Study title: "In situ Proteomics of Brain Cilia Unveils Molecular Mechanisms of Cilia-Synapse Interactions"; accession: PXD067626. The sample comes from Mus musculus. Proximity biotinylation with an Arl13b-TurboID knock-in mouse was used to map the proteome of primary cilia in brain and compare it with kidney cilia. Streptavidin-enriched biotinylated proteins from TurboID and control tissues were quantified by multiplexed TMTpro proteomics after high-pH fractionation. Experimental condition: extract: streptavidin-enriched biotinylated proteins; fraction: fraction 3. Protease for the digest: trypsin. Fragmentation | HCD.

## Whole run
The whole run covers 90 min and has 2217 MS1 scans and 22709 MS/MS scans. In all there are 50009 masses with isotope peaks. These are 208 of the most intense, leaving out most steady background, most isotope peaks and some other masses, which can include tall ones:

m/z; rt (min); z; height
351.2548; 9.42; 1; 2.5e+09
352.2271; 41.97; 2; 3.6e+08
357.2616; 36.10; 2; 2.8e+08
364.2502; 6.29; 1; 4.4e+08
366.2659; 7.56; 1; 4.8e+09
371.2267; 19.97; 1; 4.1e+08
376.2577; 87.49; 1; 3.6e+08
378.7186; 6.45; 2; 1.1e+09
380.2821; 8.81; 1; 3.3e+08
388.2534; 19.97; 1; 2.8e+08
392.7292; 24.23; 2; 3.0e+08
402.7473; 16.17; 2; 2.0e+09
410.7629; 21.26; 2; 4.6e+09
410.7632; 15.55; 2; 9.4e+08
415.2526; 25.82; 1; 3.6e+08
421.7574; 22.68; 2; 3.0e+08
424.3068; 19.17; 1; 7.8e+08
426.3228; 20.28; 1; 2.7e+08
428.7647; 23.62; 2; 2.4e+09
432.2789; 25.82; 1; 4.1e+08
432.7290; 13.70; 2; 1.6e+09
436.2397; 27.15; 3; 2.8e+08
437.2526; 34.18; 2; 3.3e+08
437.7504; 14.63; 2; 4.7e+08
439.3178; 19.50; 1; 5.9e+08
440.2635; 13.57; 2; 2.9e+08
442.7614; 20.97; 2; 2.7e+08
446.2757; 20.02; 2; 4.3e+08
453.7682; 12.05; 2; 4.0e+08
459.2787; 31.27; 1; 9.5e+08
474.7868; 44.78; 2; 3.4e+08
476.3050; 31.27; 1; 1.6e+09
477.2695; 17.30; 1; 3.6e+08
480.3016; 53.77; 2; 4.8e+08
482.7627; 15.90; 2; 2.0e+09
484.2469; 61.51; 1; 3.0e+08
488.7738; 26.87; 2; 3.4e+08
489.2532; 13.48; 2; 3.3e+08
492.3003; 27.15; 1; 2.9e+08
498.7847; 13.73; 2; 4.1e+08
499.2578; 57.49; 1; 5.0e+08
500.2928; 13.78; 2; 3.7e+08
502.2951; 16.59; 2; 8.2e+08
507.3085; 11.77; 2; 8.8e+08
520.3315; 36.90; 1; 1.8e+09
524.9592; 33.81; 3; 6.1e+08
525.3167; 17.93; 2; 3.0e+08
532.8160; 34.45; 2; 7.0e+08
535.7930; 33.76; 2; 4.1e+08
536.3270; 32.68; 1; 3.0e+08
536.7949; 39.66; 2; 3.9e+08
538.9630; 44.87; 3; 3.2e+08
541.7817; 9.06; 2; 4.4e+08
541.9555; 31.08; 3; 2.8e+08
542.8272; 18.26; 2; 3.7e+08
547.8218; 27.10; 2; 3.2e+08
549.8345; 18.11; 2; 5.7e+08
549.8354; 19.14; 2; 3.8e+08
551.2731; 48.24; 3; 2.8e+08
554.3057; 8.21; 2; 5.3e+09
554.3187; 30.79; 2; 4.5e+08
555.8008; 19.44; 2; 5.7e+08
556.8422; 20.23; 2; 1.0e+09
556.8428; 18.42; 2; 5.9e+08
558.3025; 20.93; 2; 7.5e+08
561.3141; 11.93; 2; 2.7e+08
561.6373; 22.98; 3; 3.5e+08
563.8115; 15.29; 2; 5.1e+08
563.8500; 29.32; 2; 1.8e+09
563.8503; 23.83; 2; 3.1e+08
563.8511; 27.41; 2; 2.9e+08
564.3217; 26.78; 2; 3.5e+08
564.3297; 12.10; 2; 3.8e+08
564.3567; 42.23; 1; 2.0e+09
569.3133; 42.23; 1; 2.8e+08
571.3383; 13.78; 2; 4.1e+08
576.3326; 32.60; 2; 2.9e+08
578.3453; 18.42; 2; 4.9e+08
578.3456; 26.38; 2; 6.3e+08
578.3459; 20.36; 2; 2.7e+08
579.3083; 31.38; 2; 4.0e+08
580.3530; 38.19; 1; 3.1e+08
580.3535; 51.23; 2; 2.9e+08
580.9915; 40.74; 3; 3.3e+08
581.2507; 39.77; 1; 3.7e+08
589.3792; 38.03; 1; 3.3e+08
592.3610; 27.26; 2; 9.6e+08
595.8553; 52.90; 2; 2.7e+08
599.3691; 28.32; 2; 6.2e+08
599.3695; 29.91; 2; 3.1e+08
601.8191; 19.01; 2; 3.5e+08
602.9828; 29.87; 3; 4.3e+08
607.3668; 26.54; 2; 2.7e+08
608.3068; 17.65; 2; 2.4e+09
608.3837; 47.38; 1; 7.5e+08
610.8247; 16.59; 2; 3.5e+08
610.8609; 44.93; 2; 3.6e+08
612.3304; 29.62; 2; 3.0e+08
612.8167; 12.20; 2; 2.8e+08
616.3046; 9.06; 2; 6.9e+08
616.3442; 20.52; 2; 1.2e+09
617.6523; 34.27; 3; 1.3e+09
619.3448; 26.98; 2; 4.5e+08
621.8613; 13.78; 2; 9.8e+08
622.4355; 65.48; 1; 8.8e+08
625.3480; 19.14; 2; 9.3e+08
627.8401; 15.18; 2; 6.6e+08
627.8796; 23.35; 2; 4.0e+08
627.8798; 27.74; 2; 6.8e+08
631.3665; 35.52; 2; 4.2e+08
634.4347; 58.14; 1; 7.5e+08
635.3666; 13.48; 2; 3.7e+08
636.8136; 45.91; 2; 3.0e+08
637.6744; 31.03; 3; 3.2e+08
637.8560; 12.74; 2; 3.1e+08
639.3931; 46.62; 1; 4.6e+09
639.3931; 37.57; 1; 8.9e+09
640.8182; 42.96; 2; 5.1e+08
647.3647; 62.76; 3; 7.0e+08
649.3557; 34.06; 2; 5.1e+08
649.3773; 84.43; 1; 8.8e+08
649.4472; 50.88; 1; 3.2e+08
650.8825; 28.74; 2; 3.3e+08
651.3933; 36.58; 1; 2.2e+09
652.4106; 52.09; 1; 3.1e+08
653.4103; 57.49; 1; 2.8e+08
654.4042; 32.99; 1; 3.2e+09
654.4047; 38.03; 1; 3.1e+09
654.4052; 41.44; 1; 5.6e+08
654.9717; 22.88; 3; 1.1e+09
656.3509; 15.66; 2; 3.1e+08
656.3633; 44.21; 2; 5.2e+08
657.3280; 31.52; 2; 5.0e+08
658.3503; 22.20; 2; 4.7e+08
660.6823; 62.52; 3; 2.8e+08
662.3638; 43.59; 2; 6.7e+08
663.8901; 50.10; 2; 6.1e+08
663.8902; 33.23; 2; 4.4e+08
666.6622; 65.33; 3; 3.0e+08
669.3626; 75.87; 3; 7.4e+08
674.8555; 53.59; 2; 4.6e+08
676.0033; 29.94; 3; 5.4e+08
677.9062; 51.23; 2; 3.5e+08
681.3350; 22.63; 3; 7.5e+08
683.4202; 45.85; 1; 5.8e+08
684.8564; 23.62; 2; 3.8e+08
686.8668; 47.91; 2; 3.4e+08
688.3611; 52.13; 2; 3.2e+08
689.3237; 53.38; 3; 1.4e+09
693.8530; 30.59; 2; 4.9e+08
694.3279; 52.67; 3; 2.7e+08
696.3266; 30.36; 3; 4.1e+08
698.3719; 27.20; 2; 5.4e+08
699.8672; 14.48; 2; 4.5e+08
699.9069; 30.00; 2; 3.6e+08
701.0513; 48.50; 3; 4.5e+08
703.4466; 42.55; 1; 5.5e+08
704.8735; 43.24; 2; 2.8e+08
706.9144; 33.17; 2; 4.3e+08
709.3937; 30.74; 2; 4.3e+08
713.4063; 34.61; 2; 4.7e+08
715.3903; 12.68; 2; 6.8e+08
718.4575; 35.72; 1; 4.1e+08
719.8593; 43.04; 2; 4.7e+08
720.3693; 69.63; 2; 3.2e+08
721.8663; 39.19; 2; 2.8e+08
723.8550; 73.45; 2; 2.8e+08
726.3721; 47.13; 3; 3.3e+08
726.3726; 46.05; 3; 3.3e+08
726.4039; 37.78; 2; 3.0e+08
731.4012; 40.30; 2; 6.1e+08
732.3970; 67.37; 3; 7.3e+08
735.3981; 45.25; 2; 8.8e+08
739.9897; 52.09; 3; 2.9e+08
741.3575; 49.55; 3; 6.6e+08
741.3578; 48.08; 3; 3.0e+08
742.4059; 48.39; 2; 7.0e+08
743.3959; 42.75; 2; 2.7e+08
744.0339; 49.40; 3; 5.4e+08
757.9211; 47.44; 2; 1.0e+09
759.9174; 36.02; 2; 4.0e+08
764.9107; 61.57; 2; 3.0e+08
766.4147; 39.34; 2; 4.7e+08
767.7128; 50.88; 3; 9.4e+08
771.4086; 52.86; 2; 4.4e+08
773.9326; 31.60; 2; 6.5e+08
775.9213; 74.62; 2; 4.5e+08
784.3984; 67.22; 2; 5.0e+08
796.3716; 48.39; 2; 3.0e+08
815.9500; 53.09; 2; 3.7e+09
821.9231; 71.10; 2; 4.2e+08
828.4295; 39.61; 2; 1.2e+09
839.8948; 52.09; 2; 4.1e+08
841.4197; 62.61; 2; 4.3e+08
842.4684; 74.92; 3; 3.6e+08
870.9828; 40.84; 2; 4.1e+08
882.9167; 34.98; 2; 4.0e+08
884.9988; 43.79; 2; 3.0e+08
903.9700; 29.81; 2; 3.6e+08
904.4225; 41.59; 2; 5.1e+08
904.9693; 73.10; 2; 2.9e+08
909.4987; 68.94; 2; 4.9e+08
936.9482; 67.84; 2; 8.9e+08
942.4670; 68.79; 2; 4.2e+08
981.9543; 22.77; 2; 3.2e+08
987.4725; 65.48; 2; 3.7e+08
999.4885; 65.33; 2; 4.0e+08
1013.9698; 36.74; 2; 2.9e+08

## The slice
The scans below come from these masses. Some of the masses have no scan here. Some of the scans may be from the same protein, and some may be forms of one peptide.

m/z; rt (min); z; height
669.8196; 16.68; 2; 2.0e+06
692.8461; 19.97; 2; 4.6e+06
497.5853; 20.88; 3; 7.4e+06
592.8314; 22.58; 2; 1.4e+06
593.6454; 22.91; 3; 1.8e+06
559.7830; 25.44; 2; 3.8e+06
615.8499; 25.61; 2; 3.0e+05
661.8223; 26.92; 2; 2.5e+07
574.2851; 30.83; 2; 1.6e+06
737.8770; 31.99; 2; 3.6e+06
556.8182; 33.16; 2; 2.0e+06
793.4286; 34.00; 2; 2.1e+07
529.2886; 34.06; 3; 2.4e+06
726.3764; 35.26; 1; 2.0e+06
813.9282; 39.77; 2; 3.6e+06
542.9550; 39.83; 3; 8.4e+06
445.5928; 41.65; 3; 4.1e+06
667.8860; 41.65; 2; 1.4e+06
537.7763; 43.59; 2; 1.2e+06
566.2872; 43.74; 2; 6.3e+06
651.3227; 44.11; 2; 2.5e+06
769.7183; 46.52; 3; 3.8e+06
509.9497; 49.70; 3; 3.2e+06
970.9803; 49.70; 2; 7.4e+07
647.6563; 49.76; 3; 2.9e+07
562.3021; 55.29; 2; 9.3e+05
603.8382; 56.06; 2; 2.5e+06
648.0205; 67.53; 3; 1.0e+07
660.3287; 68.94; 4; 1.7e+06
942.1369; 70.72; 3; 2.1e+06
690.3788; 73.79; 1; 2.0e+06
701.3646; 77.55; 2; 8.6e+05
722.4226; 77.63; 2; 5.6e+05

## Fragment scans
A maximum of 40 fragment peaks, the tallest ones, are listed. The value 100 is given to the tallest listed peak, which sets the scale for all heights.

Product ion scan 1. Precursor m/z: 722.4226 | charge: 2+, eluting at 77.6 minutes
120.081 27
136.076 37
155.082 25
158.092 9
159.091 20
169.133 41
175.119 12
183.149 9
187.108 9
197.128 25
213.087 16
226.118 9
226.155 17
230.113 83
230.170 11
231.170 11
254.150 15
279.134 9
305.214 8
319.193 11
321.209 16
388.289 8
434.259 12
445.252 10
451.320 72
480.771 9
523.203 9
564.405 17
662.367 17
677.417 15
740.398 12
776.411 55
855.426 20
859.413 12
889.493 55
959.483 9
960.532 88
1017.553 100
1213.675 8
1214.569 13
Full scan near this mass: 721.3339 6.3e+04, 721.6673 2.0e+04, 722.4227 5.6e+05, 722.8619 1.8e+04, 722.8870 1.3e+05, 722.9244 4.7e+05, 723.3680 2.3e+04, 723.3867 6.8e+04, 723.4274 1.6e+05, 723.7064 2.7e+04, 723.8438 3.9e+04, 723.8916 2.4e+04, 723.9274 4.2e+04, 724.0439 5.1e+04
Best hit: (tmtpro)-EIDNLAGPVVL [near certain]
Peak identities: 226.118 internal AGP, 231.170 y(2), 254.150 internal GPV, 305.214 tag ion, 434.259 b(1), 662.367 b(3), 776.411 b(4), 889.493 b(5), 960.532 b(6), 1017.553 b(7), 1213.675 b(9)

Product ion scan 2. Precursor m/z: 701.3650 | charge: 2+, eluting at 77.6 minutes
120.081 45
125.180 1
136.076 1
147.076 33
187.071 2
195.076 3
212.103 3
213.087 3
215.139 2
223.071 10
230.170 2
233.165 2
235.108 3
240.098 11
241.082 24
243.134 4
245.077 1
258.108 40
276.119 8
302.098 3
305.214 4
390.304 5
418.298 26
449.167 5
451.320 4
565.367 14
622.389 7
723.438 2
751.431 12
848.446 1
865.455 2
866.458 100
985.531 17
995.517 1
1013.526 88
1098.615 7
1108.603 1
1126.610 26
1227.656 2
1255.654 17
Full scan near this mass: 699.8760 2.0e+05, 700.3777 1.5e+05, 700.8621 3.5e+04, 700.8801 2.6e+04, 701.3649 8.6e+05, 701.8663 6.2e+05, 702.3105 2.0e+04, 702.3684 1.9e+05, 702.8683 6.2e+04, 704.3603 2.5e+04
Best hit: (tmtpro)-IFGEDFIEQ [near certain]
Peak identities: 120.081 immonium F, 147.076 y(1), 187.071 internal GE, 215.139 internal IE-CO, 243.134 internal IE, 245.077 internal ED, 258.108 y(2)-H2O, 276.119 y(2), 302.098 internal GED, 305.214 tag ion, 390.304 a(1), 418.298 b(1), 449.167 internal FGED, 565.367 b(2), 622.389 b(3), 723.438 a(4), 751.431 b(4), 848.446 b(5)-H2O, 866.458 b(5), 985.531 a(6), 995.517 b(6)-H2O, 1013.526 b(6), 1098.615 a(7), 1108.603 b(7)-H2O, 1126.610 b(7), 1227.656 a(8), 1255.654 b(8)

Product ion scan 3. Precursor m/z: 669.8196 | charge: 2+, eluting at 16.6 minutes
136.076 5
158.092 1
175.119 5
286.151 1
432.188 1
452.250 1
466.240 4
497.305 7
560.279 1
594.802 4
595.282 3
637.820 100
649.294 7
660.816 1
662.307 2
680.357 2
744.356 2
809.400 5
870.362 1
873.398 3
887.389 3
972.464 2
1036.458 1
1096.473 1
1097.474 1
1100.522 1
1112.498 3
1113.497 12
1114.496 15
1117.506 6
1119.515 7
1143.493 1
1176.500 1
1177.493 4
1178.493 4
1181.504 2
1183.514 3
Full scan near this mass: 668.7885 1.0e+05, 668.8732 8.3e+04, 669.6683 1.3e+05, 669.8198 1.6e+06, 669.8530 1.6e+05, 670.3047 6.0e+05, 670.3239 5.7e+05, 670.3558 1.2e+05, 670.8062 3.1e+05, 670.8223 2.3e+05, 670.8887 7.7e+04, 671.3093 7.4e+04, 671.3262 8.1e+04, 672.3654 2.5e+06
Best hit: (tmtpro)-M(ox)YEEYQR [very likely]
Peak identities: 136.076 immonium Y, 158.092 y(1)-NH3, 175.119 y(1), 286.151 y(2)-NH3, 452.250 b(1), 466.240 y(3), 595.282 y(4), 637.820 precursor-CH4SO++, 660.816 precursor-H2O++, 680.357 b(3)-CH4SO, 744.356 b(3), 809.400 b(4)-CH4SO, 870.362 y(6)-NH3, 873.398 b(4), 887.389 y(6), 972.464 b(5)-CH4SO, 1036.458 b(5), 1100.522 b(6)-CH4SO

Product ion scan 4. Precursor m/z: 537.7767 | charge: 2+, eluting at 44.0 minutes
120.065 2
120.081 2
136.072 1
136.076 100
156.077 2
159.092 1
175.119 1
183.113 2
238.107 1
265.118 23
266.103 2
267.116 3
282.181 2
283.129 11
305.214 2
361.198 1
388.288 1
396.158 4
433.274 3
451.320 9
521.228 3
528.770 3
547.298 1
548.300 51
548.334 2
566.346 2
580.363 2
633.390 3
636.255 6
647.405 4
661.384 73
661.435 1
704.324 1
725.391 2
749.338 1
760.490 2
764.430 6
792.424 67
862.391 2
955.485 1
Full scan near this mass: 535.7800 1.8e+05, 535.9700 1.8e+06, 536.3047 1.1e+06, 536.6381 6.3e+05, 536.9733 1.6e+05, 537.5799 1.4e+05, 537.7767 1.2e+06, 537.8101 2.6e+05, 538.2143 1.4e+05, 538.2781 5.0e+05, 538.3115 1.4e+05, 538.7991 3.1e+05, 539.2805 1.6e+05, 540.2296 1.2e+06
Best hit: (tmtpro)-GADIMYT [very likely]
Peak identities: 120.065 y(1), 136.076 immonium Y, 265.118 y(2)-H2O, 283.129 y(2), 305.214 tag ion, 396.158 y(3)-H2O, 433.274 b(2), 528.770 precursor-H2O++, 548.300 b(3), 633.390 a(4), 661.384 b(4), 764.430 a(5), 792.424 b(5), 955.485 b(6)

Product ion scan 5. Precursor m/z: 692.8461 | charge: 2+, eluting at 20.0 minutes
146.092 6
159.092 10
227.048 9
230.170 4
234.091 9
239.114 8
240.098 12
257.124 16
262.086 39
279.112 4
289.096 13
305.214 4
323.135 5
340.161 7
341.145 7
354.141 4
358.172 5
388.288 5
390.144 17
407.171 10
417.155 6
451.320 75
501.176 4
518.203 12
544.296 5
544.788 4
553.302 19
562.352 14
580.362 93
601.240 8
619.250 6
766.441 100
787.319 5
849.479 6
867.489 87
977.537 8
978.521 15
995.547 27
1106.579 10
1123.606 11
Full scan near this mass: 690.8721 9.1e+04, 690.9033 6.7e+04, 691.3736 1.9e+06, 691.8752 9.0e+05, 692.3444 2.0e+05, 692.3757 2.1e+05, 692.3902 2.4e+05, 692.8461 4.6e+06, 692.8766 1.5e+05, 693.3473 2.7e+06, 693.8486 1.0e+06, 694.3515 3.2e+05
Best hit: TC(cam)QQTWEK(tmtpro) [near certain]
Peak identities: 159.092 immonium W, 234.091 a(2), 257.124 internal QQ, 262.086 b(2), 289.096 internal C(cam)Q, 305.214 tag ion, 340.161 internal QQT-H2O, 358.172 internal QQT, 390.144 b(3), 417.155 internal C(cam)QQ, 451.320 y(1), 501.176 b(4)-NH3, 518.203 b(4), 553.302 y(6)-H2O++, 562.352 y(2)-H2O, 580.362 y(2), 601.240 b(5)-H2O, 619.250 b(5), 766.441 y(3), 787.319 b(6)-H2O, 849.479 y(4)-H2O, 867.489 y(4), 977.537 y(5)-H2O, 978.521 y(5)-NH3, 995.547 y(5), 1106.579 y(6)-NH3, 1123.606 y(6)

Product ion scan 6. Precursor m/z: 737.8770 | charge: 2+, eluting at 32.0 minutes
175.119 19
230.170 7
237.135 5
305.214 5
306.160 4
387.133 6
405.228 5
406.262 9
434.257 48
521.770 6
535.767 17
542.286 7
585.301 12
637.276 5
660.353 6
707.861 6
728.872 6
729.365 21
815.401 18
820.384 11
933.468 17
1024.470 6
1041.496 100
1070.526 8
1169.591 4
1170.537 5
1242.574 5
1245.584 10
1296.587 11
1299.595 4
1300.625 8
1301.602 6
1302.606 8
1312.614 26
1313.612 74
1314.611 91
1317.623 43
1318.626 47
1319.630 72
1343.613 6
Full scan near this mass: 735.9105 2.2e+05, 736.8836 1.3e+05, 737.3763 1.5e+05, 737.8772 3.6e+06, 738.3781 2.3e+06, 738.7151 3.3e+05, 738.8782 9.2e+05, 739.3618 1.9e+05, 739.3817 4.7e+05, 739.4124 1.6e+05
Best hit: (tmtpro)-EPEC(cam)IHVMR [near certain]
Peak identities: 175.119 y(1), 237.135 internal HV, 305.214 tag ion, 306.160 y(2), 387.133 internal PEC(cam), 405.228 y(3), 406.262 a(1), 434.257 b(1), 535.767 b(6)++, 542.286 y(4), 585.301 b(7)++, 637.276 internal PEC(cam)IH, 660.353 b(3), 728.872 precursor-H2O++, 729.365 precursor-NH3++, 815.401 y(6), 820.384 b(4), 933.468 b(5), 1024.470 y(8)-NH3, 1041.496 y(8), 1070.526 b(6), 1169.591 b(7), 1300.625 b(8)

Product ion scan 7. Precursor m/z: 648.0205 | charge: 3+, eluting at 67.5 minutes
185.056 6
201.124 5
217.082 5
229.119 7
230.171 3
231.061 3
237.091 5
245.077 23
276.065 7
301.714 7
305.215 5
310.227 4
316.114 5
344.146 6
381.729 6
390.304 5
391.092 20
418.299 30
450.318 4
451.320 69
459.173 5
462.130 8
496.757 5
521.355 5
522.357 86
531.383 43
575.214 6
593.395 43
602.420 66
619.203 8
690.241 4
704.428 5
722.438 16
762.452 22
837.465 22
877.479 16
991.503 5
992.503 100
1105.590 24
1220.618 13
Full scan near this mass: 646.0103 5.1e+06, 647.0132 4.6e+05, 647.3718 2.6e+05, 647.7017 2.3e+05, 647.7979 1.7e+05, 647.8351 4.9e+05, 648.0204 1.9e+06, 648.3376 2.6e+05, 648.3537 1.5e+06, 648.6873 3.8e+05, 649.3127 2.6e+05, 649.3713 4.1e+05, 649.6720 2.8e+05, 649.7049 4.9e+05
Best hit: (tmtpro)-ILAC(cam)DDLDEAAK(tmtpro) [near certain]
Peak identities: 201.124 internal DL-CO, 217.082 internal DE-CO, 229.119 internal DL, 231.061 internal DD, 245.077 internal DE, 276.065 internal C(cam)D, 305.215 tag ion, 316.114 internal DEA, 344.146 internal DDL, 390.304 a(1), 391.092 internal C(cam)DD, 418.299 b(1), 451.320 y(1), 459.173 internal DDLD, 462.130 internal AC(cam)DD, 522.357 y(2), 531.383 b(2), 593.395 y(3), 602.420 b(3), 704.428 y(4)-H2O, 722.438 y(4), 762.452 b(4), 837.465 y(5), 877.479 b(5), 992.503 b(6), 1105.590 b(7), 1220.618 b(8)

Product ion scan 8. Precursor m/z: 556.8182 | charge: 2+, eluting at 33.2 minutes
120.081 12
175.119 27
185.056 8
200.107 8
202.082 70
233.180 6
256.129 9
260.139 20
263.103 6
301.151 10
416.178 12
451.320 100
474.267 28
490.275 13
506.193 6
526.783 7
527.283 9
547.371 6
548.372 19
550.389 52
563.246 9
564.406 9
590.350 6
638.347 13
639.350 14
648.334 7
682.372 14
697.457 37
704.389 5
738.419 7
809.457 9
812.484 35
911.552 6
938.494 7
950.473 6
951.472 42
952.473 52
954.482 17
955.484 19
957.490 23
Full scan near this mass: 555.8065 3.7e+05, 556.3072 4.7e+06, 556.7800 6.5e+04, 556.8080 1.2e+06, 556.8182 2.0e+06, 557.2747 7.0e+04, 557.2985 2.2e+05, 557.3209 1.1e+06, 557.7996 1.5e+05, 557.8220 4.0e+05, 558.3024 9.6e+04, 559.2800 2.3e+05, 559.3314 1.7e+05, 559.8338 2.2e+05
Best hit: SNVDFVK(tmtpro) [near certain]
Peak identities: 120.081 immonium F, 185.056 b(2)-NH3, 202.082 b(2), 263.103 internal DF, 301.151 b(3), 416.178 b(4), 451.320 y(1), 550.389 y(2), 563.246 b(5), 697.457 y(3), 812.484 y(4), 911.552 y(5)

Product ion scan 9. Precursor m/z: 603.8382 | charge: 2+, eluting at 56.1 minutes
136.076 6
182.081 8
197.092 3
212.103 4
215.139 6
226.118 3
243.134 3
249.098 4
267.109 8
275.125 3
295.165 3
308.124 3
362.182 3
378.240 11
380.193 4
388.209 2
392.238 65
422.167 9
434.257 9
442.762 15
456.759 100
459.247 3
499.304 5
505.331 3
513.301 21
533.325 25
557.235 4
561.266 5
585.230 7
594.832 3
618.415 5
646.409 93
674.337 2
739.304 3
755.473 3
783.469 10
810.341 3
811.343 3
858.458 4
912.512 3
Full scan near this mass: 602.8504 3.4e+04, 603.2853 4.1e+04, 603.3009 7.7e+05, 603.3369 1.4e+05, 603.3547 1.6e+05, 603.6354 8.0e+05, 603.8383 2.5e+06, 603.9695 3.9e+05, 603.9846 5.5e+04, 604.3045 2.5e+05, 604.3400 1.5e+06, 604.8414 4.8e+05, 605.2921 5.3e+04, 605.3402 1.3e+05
Best hit: (tmtpro)-EVLHELY [near certain]
Peak identities: 136.076 immonium Y, 182.081 y(1), 215.139 internal EL-CO, 243.134 internal EL, 249.098 internal HE-H2O, 267.109 internal HE, 295.165 y(2), 362.182 internal LHE-H2O, 380.193 internal LHE, 392.238 b(4)++, 434.257 b(1), 456.759 b(5)++, 505.331 a(2), 513.301 b(6)++, 533.325 b(2), 561.266 y(4), 594.832 precursor-H2O++, 618.415 a(3), 646.409 b(3), 755.473 a(4), 783.469 b(4), 912.512 b(5)

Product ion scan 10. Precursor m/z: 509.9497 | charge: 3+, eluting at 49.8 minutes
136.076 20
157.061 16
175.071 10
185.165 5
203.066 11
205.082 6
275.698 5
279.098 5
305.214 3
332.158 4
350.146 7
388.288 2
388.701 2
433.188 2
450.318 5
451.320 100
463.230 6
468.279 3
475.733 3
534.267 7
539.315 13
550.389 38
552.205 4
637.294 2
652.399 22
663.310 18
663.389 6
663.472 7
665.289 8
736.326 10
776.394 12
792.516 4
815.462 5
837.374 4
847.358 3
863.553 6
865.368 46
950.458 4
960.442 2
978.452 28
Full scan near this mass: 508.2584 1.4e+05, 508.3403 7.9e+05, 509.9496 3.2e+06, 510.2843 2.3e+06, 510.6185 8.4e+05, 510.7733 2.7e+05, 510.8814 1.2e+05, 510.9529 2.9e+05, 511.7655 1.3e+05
Best hit: SDPDHLAELVK(tmtpro) [near certain]
Peak identities: 175.071 a(2), 203.066 b(2), 275.698 y(2)++, 305.214 tag ion, 350.146 internal PDH, 433.188 b(8)++, 451.320 y(1), 463.230 internal PDHL, 534.267 internal PDHLA, 550.389 y(2), 552.205 b(5), 637.294 a(6), 663.310 internal PDHLAE, 663.389 y(9)++, 663.472 y(3), 665.289 b(6), 736.326 b(7), 792.516 y(4), 837.374 a(8), 847.358 b(8)-H2O, 863.553 y(5), 865.368 b(8), 950.458 a(9), 960.442 b(9)-H2O, 978.452 b(9)

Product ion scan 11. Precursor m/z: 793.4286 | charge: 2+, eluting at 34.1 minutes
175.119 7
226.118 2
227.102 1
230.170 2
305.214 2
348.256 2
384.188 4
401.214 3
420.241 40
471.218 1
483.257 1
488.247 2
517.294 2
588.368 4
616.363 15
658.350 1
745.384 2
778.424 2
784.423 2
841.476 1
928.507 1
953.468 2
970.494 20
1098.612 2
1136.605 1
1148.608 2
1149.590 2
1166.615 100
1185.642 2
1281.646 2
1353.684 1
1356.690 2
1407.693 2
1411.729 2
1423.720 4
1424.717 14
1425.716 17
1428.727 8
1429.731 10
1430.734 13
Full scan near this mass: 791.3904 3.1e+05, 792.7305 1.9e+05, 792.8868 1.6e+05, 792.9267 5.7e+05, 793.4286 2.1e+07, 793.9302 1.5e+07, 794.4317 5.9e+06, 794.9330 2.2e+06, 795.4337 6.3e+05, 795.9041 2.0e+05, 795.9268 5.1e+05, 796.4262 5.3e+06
Best hit: (tmtpro)-DPVPQSGLSPER [near certain]
Peak identities: 175.119 y(1), 226.118 internal PQ, 227.102 internal PE, 305.214 tag ion, 384.188 y(3)-NH3, 401.214 y(3), 420.241 b(1), 471.218 y(4)-NH3, 483.257 internal PQSGL, 488.247 y(4), 517.294 b(2), 588.368 a(3), 616.363 b(3), 658.350 y(6), 745.384 y(7), 784.423 precursor-H2O++, 841.476 b(5), 928.507 b(6), 953.468 y(9)-NH3, 970.494 y(9), 1098.612 b(8), 1148.608 y(11)-H2O, 1149.590 y(11)-NH3, 1166.615 y(11), 1185.642 b(9), 1411.729 b(11)

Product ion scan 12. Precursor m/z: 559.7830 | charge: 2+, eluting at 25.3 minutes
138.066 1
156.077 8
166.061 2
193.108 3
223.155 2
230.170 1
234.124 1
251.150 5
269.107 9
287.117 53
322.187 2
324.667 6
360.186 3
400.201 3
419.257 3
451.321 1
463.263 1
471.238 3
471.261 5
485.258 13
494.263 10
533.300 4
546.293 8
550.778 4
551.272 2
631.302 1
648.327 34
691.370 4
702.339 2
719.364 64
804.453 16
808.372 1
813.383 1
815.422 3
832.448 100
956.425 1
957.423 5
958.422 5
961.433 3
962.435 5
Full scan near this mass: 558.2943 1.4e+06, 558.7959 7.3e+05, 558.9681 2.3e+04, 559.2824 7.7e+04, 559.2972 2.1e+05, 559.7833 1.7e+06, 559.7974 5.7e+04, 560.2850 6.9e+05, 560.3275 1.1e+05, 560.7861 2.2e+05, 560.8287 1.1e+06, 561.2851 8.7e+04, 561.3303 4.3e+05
Best hit: (tmtpro)-NNDALHM [near certain]
Peak identities: 223.155 internal LH-CO, 251.150 internal LH, 269.107 y(2)-H2O, 287.117 y(2), 322.187 internal ALH, 400.201 y(3), 419.257 b(1), 471.238 y(4), 485.258 b(6)++, 533.300 b(2), 550.778 precursor-H2O++, 551.272 precursor-NH3++, 631.302 b(3)-NH3, 648.327 b(3), 691.370 a(4), 702.339 b(4)-NH3, 719.364 b(4), 804.453 a(5), 815.422 b(5)-NH3, 832.448 b(5)

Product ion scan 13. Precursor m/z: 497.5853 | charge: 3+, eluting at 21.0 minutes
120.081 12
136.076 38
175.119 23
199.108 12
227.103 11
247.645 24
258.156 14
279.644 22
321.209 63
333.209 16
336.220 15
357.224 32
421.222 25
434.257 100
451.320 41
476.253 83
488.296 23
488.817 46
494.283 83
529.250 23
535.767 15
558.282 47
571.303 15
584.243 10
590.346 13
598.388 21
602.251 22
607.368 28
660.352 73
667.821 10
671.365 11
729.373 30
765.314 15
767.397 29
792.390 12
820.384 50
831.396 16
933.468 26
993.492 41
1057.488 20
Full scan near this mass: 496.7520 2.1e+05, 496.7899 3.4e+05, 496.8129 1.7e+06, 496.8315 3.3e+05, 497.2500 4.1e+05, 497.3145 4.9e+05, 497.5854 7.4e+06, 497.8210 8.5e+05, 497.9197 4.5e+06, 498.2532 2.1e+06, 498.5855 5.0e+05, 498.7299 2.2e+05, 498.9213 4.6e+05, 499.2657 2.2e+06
Against scan 6, the neutral mass is about 15.99 Da heavier. Recurring here: that scan's b(1), b(3), b(4), b(5), b(6)++ and y(1). Shifted by that mass: that scan's y(3) to 421.222, y(4) to 558.282, y(6) to 831.396, y(8) to 1057.488.
Best hit: (tmtpro)-EPEC(cam)IHVM(ox)R [near certain]
Peak identities: 175.119 y(1), 247.645 y(4)-CH4SO++, 258.156 y(2)-CH4SO, 279.644 y(4)++, 357.224 y(3)-CH4SO, 421.222 y(3), 434.257 b(1), 476.253 precursor-CH4SO+++, 494.283 y(4)-CH4SO, 529.250 y(8)++, 535.767 b(6)++, 558.282 y(4), 607.368 y(5)-CH4SO, 660.352 b(3), 671.365 y(5), 767.397 y(6)-CH4SO, 792.390 a(4), 820.384 b(4), 831.396 y(6), 933.468 b(5), 993.492 y(8)-CH4SO, 1057.488 y(8)

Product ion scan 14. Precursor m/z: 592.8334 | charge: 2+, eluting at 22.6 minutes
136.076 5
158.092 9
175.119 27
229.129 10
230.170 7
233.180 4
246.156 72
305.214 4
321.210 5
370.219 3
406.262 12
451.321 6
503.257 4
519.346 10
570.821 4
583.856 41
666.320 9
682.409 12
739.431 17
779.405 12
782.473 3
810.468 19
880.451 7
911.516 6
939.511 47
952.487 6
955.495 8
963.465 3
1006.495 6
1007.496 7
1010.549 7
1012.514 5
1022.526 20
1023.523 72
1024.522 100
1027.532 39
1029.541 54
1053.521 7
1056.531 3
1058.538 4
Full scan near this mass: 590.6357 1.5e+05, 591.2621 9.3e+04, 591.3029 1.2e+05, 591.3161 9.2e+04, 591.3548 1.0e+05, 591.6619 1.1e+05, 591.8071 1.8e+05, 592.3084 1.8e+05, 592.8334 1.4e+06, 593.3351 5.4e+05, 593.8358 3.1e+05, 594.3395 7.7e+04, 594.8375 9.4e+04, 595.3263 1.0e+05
Best hit: (tmtpro)-TIYGAEAR [near certain]
Peak identities: 136.076 immonium Y, 158.092 y(1)-NH3, 175.119 y(1), 229.129 y(2)-NH3, 246.156 y(2), 305.214 tag ion, 406.262 b(1), 503.257 y(5), 519.346 b(2), 666.320 y(6), 682.409 b(3), 739.431 b(4), 779.405 y(7), 782.473 a(5), 810.468 b(5), 911.516 a(6), 939.511 b(6), 1010.549 b(7)

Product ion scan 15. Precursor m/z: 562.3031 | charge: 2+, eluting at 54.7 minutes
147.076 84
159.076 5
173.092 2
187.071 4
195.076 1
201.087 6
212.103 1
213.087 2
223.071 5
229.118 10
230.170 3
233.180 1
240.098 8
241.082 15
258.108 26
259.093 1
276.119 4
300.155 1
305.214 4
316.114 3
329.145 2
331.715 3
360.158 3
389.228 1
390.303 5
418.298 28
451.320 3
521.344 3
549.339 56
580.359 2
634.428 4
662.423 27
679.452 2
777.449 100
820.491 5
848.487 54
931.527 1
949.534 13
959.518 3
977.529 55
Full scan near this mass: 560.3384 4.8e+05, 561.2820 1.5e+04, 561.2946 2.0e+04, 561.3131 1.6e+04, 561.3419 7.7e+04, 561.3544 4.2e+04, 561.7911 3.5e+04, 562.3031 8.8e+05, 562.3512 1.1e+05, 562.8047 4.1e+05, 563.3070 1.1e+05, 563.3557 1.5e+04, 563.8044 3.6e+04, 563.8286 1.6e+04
Best hit: (tmtpro)-LMIDAEQ [near certain]
Peak identities: 147.076 y(1), 159.076 internal DA-CO, 173.092 internal AE-CO, 187.071 internal DA, 201.087 internal AE, 229.118 internal ID, 258.108 y(2)-H2O, 259.093 y(2)-NH3, 276.119 y(2), 300.155 internal IDA, 305.214 tag ion, 316.114 internal DAE, 329.145 y(3)-H2O, 360.158 internal MID, 390.303 a(1), 418.298 b(1), 521.344 a(2), 549.339 b(2), 634.428 a(3), 662.423 b(3), 777.449 b(4), 820.491 a(5), 848.487 b(5), 949.534 a(6), 959.518 b(6)-H2O, 977.529 b(6)

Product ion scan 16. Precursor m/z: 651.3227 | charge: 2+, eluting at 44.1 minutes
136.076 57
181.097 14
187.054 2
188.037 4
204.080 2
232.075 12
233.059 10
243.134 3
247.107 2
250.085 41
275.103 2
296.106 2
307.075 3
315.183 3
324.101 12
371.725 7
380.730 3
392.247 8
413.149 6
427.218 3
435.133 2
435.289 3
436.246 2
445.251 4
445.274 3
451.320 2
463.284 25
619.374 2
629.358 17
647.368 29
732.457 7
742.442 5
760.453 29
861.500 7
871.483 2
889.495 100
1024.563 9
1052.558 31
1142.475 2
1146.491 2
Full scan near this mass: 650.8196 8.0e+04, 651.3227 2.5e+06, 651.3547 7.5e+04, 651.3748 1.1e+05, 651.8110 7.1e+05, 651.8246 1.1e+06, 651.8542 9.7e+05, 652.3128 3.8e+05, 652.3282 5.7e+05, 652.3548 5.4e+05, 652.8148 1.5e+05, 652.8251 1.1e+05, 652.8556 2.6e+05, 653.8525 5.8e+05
Best hit: (tmtpro)-SAPSLEYC(cam)A [near certain]
Peak identities: 136.076 immonium Y, 232.075 y(2)-H2O, 243.134 internal LE, 250.085 y(2), 296.106 internal YC(cam)-CO, 324.101 internal YC(cam), 392.247 b(1), 413.149 y(3), 427.218 internal PSLE, 435.289 a(2), 445.274 b(2)-H2O, 463.284 b(2), 619.374 a(4), 629.358 b(4)-H2O, 647.368 b(4), 732.457 a(5), 742.442 b(5)-H2O, 760.453 b(5), 861.500 a(6), 871.483 b(6)-H2O, 889.495 b(6), 1024.563 a(7), 1052.558 b(7)

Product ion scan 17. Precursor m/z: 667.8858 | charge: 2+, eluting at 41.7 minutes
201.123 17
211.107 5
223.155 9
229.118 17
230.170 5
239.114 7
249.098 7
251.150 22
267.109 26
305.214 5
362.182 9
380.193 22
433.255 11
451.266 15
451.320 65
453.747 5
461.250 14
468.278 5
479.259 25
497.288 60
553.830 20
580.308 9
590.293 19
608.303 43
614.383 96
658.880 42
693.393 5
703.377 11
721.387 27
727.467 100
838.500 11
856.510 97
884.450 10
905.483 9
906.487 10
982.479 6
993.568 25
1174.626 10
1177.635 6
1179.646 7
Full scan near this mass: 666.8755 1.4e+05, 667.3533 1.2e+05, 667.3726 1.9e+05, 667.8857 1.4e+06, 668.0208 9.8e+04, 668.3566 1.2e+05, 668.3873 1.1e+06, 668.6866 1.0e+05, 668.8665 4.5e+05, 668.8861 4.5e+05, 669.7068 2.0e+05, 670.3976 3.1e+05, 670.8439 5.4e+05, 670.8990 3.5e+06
Best hit: EVLHELYK(tmtpro) [near certain]
Peak identities: 201.123 a(2), 211.107 b(2)-H2O, 223.155 internal LH-CO, 229.118 b(2), 239.114 internal HE-CO, 249.098 internal HE-H2O, 251.150 internal LH, 267.109 internal HE, 305.214 tag ion, 362.182 internal LHE-H2O, 380.193 internal LHE, 451.266 a(4), 451.320 y(1), 461.250 b(4)-H2O, 479.259 b(4), 497.288 y(5)++, 553.830 y(6)++, 580.308 a(5), 590.293 b(5)-H2O, 608.303 b(5), 614.383 y(2), 658.880 precursor-H2O++, 693.393 a(6), 703.377 b(6)-H2O, 721.387 b(6), 727.467 y(3), 838.500 y(4)-H2O, 856.510 y(4), 884.450 b(7), 993.568 y(5)

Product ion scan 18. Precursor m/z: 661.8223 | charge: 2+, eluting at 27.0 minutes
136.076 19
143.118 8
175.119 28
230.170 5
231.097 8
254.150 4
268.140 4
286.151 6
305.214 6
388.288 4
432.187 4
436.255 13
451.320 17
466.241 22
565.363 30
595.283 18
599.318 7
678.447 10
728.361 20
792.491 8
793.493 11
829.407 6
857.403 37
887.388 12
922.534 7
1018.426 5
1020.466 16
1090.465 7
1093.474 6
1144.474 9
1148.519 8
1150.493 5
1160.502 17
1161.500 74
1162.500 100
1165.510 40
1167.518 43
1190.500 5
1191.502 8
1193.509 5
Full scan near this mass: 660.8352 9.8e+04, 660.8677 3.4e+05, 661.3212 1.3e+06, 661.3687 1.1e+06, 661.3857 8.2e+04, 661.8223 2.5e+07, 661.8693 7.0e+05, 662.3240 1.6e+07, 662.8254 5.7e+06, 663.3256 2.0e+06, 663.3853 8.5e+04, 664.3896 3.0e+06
Compared with scan 3, the neutral mass is about 15.99 Da lighter. Recurring here: that scan's y(1), y(3), y(4) and y(6). Moved by the same mass: that scan's b(1) to 436.255, b(3) to 728.361, b(4) to 857.403, b(5) to 1020.466.
Best hit: (tmtpro)-MYEEYQR [near certain]
Peak identities: 136.076 immonium Y, 175.119 y(1), 286.151 y(2)-NH3, 305.214 tag ion, 436.255 b(1), 466.241 y(3), 595.283 y(4), 599.318 b(2), 728.361 b(3), 829.407 a(4), 857.403 b(4), 887.388 y(6), 1020.466 b(5), 1148.519 b(6)

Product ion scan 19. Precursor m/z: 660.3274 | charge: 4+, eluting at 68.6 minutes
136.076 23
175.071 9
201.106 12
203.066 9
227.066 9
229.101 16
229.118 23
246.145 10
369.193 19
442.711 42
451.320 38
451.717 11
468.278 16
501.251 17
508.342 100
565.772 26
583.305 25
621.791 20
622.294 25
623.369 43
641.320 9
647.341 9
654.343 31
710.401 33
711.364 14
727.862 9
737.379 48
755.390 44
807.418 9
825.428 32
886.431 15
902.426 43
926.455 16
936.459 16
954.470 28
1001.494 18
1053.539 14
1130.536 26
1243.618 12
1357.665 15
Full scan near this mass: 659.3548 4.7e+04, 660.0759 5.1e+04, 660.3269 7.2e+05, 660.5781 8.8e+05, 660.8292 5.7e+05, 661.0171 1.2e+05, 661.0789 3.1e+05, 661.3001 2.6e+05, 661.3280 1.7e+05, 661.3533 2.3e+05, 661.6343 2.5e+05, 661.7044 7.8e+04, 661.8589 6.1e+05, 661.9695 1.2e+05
Best hit: (tmtpro)-YDATM(ox)VEINPMVEDSDGK(tmtpro) [near certain]
Peak identities: 136.076 immonium Y, 175.071 internal DS-CO, 201.106 internal PM-CO, 203.066 internal DS, 229.101 internal PM, 229.118 internal VE, 451.320 y(1), 468.278 b(1), 508.342 y(2), 583.305 b(2), 623.369 y(3), 641.320 y(9)++, 654.343 b(3), 710.401 y(4), 737.379 b(4)-H2O, 755.390 b(4), 807.418 y(5)-H2O, 825.428 y(5), 902.426 b(5), 936.459 y(6)-H2O, 954.470 y(6), 1001.494 b(6), 1053.539 y(7), 1130.536 b(7), 1243.618 b(8), 1357.665 b(9)

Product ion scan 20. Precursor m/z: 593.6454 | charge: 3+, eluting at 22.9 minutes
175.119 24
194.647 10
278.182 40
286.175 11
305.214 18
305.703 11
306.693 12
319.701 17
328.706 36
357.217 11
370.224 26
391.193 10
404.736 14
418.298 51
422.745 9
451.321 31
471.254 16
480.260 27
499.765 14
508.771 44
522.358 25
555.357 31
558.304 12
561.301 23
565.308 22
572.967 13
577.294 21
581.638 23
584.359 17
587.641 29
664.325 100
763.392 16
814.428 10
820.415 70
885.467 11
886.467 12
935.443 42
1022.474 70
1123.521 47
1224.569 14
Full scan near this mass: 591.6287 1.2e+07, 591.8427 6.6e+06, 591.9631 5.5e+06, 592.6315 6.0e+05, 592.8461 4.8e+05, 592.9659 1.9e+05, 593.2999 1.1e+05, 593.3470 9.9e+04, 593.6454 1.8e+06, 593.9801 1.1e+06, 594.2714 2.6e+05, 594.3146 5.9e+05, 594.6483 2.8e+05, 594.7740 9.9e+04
Best hit: (tmtpro)-IHTTSDGVSSVSER [near certain]
Peak identities: 175.119 y(1), 278.182 b(2)++, 305.214 tag ion, 319.701 b(3)-H2O++, 328.706 b(3)++, 370.224 b(4)-H2O++, 391.193 y(3), 418.298 b(1), 422.745 b(5)++, 471.254 b(6)-H2O++, 480.260 b(6)++, 499.765 b(7)-H2O++, 508.771 b(7)++, 555.357 b(2), 558.304 b(8)++, 577.294 y(5), 587.641 precursor-H2O+++, 664.325 y(6), 763.392 y(7), 820.415 y(8), 935.443 y(9), 1022.474 y(10), 1123.521 y(11), 1224.569 y(12)

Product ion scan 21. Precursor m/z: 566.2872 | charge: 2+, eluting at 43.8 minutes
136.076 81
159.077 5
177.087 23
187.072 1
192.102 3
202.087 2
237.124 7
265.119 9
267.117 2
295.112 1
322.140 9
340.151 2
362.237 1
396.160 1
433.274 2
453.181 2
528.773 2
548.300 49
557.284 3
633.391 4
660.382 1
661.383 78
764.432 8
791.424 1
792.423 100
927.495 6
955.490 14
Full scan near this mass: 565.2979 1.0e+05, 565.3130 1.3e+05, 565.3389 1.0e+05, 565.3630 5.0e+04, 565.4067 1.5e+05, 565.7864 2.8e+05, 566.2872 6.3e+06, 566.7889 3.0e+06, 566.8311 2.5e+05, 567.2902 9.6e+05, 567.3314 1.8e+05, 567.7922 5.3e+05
Against scan 4, this peptide measures about 57.02 Da heavier. Shared peaks include that scan's b(2), b(3), b(4), b(5) and b(6). Shifted by that mass: that scan's y(1) to 177.087 (y(2) here), y(2) to 340.151 (y(3) here).
Best hit: (tmtpro)-GADIMYTG [near certain]
Peak identities: 136.076 immonium Y, 159.077 y(2)-H2O, 177.087 y(2), 187.072 internal AD, 237.124 internal YT-CO, 265.119 internal YT, 267.117 internal MY-CO, 295.112 internal MY, 322.140 y(3)-H2O, 340.151 y(3), 362.237 b(1), 396.160 internal MYT, 433.274 b(2), 453.181 y(4)-H2O, 548.300 b(3), 557.284 precursor-H2O++, 633.391 a(4), 661.383 b(4), 764.432 a(5), 792.423 b(5), 927.495 a(6), 955.490 b(6)

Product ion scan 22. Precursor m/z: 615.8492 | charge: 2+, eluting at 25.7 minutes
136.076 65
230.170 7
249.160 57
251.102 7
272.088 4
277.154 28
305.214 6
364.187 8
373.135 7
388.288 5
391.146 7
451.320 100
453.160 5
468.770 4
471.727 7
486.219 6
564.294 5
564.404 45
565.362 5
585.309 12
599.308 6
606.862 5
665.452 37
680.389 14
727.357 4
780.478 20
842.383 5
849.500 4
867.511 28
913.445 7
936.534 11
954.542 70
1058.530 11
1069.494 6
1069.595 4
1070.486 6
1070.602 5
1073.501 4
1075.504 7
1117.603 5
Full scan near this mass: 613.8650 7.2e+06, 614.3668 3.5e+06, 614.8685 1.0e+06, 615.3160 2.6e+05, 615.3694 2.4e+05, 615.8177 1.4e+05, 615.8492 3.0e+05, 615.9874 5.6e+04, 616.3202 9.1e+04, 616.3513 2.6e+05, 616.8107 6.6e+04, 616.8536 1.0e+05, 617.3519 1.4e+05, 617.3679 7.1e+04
Best hit: IYSSDTIK(tmtpro) [near certain]
Peak identities: 136.076 immonium Y, 249.160 a(2), 251.102 internal YS, 277.154 b(2), 305.214 tag ion, 364.187 b(3), 391.146 internal SSDT, 451.320 y(1), 453.160 internal YSSD, 468.770 y(6)-H2O++, 564.404 y(2), 665.452 y(3), 780.478 y(4), 849.500 y(5)-H2O, 867.511 y(5), 936.534 y(6)-H2O, 954.542 y(6), 1117.603 y(7)

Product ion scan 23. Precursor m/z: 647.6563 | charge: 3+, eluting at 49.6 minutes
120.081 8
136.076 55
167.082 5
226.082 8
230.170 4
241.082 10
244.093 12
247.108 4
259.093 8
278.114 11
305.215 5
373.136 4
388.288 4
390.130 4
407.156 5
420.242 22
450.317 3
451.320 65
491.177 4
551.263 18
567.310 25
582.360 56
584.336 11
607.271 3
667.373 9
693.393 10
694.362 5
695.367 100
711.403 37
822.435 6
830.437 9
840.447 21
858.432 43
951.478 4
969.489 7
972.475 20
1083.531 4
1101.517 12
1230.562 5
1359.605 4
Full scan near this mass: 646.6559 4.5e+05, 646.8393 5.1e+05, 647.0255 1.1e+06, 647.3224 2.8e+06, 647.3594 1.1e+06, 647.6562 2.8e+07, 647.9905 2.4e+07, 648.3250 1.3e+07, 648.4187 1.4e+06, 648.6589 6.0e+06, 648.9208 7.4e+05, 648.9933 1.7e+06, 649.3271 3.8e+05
Best hit: (tmtpro)-DFQYNEEEMK(tmtpro) [near certain]
Peak identities: 120.081 immonium F, 136.076 immonium Y, 226.082 internal NE-H2O, 241.082 internal EE-H2O, 244.093 internal NE, 259.093 internal EE, 278.114 internal YN, 305.215 tag ion, 373.136 internal NEE, 390.130 internal EEM, 407.156 internal YNE, 420.242 b(1), 451.320 y(1), 567.310 b(2), 582.360 y(2), 667.373 a(3), 693.393 y(3)-H2O, 695.367 b(3), 711.403 y(3), 822.435 y(4)-H2O, 830.437 a(4), 840.447 y(4), 858.432 b(4), 951.478 y(5)-H2O, 969.489 y(5), 972.475 b(5), 1083.531 y(6), 1101.517 b(6), 1230.562 b(7), 1359.605 b(8)

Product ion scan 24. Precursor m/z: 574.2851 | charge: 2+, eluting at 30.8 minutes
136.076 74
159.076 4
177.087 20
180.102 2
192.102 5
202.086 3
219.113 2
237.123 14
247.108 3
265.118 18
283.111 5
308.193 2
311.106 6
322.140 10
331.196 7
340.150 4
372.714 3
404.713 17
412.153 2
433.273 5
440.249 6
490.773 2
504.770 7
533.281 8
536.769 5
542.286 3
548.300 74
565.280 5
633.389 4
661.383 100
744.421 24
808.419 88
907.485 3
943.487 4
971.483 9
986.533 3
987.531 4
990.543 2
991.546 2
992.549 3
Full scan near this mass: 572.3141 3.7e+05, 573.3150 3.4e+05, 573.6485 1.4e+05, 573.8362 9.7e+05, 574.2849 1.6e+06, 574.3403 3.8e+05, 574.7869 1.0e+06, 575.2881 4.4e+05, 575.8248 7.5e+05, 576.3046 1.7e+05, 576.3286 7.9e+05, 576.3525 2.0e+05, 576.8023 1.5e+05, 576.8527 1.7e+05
Relative to scan 21, the neutral mass is about 16.00 Da heavier. The peaks in common include scan 21's b(2), b(3), b(4), y(2) and y(3). Shifted by that mass: scan 21's b(5) to 808.419, b(6) to 971.483.
Best hit: (tmtpro)-GADIM(ox)YTG [near certain]
Peak identities: 136.076 immonium Y, 159.076 y(2)-H2O, 177.087 y(2), 237.123 internal YT-CO, 247.108 internal YT-H2O, 265.118 internal YT, 283.111 internal M(ox)Y-CO, 311.106 internal M(ox)Y, 322.140 y(3)-H2O, 340.150 y(3), 412.153 internal M(ox)YT, 433.273 b(2), 542.286 precursor-CH4SO++, 548.300 b(3), 565.280 precursor-H2O++, 633.389 a(4), 661.383 b(4), 744.421 b(5)-CH4SO, 808.419 b(5), 907.485 b(6)-CH4SO, 943.487 a(6), 971.483 b(6)

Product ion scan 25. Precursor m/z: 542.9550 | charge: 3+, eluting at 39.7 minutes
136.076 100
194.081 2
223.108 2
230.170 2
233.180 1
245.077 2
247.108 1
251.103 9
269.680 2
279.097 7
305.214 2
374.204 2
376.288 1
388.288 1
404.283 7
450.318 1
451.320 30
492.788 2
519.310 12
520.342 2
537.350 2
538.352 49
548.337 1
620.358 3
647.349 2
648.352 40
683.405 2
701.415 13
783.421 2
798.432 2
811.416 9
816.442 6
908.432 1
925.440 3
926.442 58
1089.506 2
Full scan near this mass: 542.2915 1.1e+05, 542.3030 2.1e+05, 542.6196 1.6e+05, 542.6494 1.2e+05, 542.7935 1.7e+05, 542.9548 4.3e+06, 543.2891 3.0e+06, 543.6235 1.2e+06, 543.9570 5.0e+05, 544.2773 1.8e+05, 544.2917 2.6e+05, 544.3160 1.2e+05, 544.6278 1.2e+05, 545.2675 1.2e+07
Best hit: (tmtpro)-VDEYDYSK(tmtpro) [near certain]
Peak identities: 136.076 immonium Y, 223.108 internal YS-CO, 245.077 internal DE, 251.103 internal YS, 269.680 y(2)++, 279.097 internal YD, 305.214 tag ion, 376.288 a(1), 404.283 b(1), 451.320 y(1), 519.310 b(2), 520.342 y(2)-H2O, 538.352 y(2), 620.358 a(3), 648.352 b(3), 683.405 y(3)-H2O, 701.415 y(3), 783.421 a(4), 798.432 y(4)-H2O, 811.416 b(4), 816.442 y(4), 908.432 b(5)-H2O, 926.442 b(5), 1089.506 b(6)

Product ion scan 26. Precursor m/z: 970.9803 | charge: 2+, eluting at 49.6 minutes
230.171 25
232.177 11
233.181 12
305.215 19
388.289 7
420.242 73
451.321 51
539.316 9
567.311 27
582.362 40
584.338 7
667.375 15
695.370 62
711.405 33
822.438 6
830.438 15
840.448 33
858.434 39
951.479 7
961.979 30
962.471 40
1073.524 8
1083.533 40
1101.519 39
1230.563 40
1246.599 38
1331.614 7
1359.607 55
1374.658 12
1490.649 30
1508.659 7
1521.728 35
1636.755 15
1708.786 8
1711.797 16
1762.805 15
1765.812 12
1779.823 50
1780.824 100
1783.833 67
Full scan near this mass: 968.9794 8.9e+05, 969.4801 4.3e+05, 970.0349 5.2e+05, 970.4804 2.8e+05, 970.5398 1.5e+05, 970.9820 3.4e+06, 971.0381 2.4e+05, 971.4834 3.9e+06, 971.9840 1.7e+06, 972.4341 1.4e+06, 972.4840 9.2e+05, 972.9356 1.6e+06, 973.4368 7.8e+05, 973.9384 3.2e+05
The same neutral mass as scan 23, in a different charge state and at about the same time. The peaks in common include scan 23's b(6), b(7), b(8), y(1), y(2), y(3), y(4) and y(6).
Best hit: (tmtpro)-DFQYNEEEMK(tmtpro) [near certain]
Peak identities: 305.215 tag ion, 420.242 b(1), 451.321 y(1), 539.316 a(2), 567.311 b(2), 582.362 y(2), 667.375 a(3), 695.370 b(3), 711.405 y(3), 822.438 y(4)-H2O, 830.438 a(4), 840.448 y(4), 858.434 b(4), 951.479 y(5)-H2O, 961.979 precursor-H2O++, 962.471 precursor-NH3++, 1073.524 a(6), 1083.533 y(6), 1101.519 b(6), 1230.563 b(7), 1246.599 y(7), 1331.614 a(8), 1359.607 b(8), 1374.658 y(8), 1490.649 b(9), 1521.728 y(9)

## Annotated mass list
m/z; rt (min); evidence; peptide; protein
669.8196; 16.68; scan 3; (tmtpro)-M(ox)YEEYQR; Nbea
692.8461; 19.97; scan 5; TC(cam)QQTWEK(tmtpro); Atp6v1c1
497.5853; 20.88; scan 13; (tmtpro)-EPEC(cam)IHVM(ox)R; Hspa12a
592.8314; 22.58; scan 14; (tmtpro)-TIYGAEAR; Sdha
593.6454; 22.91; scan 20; (tmtpro)-IHTTSDGVSSVSER; Nbea
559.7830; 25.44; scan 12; (tmtpro)-NNDALHM; Myo6
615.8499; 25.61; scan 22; IYSSDTIK(tmtpro); Myo6
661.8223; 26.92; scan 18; (tmtpro)-MYEEYQR; Nbea
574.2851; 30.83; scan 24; (tmtpro)-GADIM(ox)YTG; Slc25a4
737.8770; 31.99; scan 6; (tmtpro)-EPEC(cam)IHVMR; Hspa12a
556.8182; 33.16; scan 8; SNVDFVK(tmtpro); Hspa12a
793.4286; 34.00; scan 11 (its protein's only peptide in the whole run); (tmtpro)-DPVPQSGLSPER; Slc30a3 (rests on one peptide)
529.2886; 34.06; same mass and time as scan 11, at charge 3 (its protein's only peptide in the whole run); (tmtpro)-DPVPQSGLSPER; Slc30a3 (rests on one peptide)
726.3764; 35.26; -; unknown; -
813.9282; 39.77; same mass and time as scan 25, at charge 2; (tmtpro)-VDEYDYSK(tmtpro); Sdha
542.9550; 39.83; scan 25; (tmtpro)-VDEYDYSK(tmtpro); Sdha
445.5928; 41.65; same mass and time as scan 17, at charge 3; EVLHELYK(tmtpro); Atp6v1c1
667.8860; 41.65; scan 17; EVLHELYK(tmtpro); Atp6v1c1
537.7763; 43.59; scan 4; (tmtpro)-GADIMYT; Slc25a4
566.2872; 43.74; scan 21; (tmtpro)-GADIMYTG; Slc25a4
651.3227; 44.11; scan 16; (tmtpro)-SAPSLEYC(cam)A; Myo6
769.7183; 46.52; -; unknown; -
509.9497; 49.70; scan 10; SDPDHLAELVK(tmtpro); Myo6
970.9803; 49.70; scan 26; (tmtpro)-DFQYNEEEMK(tmtpro); Atp6v1c1
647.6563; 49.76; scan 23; (tmtpro)-DFQYNEEEMK(tmtpro); Atp6v1c1
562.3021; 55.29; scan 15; (tmtpro)-LMIDAEQ; Prodh
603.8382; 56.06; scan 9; (tmtpro)-EVLHELY; Atp6v1c1
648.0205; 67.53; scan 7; (tmtpro)-ILAC(cam)DDLDEAAK(tmtpro); Sucla2
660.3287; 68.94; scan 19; (tmtpro)-YDATM(ox)VEINPMVEDSDGK(tmtpro); Sucla2
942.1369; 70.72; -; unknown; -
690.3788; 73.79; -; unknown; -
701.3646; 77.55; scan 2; (tmtpro)-IFGEDFIEQ; Hspa12a
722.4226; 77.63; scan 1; (tmtpro)-EIDNLAGPVVL; Nbea

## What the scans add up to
- Scans 1, 3, 18 and 20: 3 peptides of Neurobeachin (Nbea, Q9EPN1). These scans cover residues 951-957, 1200-1213 and 2134-2144 of its 2936 residues.
- Scans 2, 6, 8 and 13: 3 peptides of Heat shock 70 kDa protein 12A (Hspa12a, Q8K0U4). These scans cover residues 77-85, 362-370 and 428-434 of its 675 residues.
- Scans 4, 21 and 24: 2 peptides of ADP/ATP translocase 1 (Slc25a4, P48962). These scans cover residues 246-253 of its 298 residues.
- Scans 5, 9, 17, 23 and 26: 4 peptides of V-type proton ATPase subunit C 1 (Atp6v1c1, Q9Z1G3). These scans cover residues 14-21, 250-259 and 333-340 of its 382 residues.
- Scans 7 and 19: 2 peptides of Succinate--CoA ligase [ADP-forming] subunit beta, mitochondrial (Sucla2, Q9Z2I9). These scans cover residues 250-267 and 427-438 of its 463 residues.
- Scans 10, 12, 16 and 22: 4 peptides of Unconventional myosin-VI (Myo6, Q64331). These scans cover residues 106-113, 368-376, 597-603 and 772-782 of its 1262 residues.
- Scans 14 and 25: 2 peptides of Succinate dehydrogenase [ubiquinone] flavoprotein subunit, mitochondrial (Sdha, Q8K2B3). These scans cover residues 578-585 and 601-608 of its 664 residues.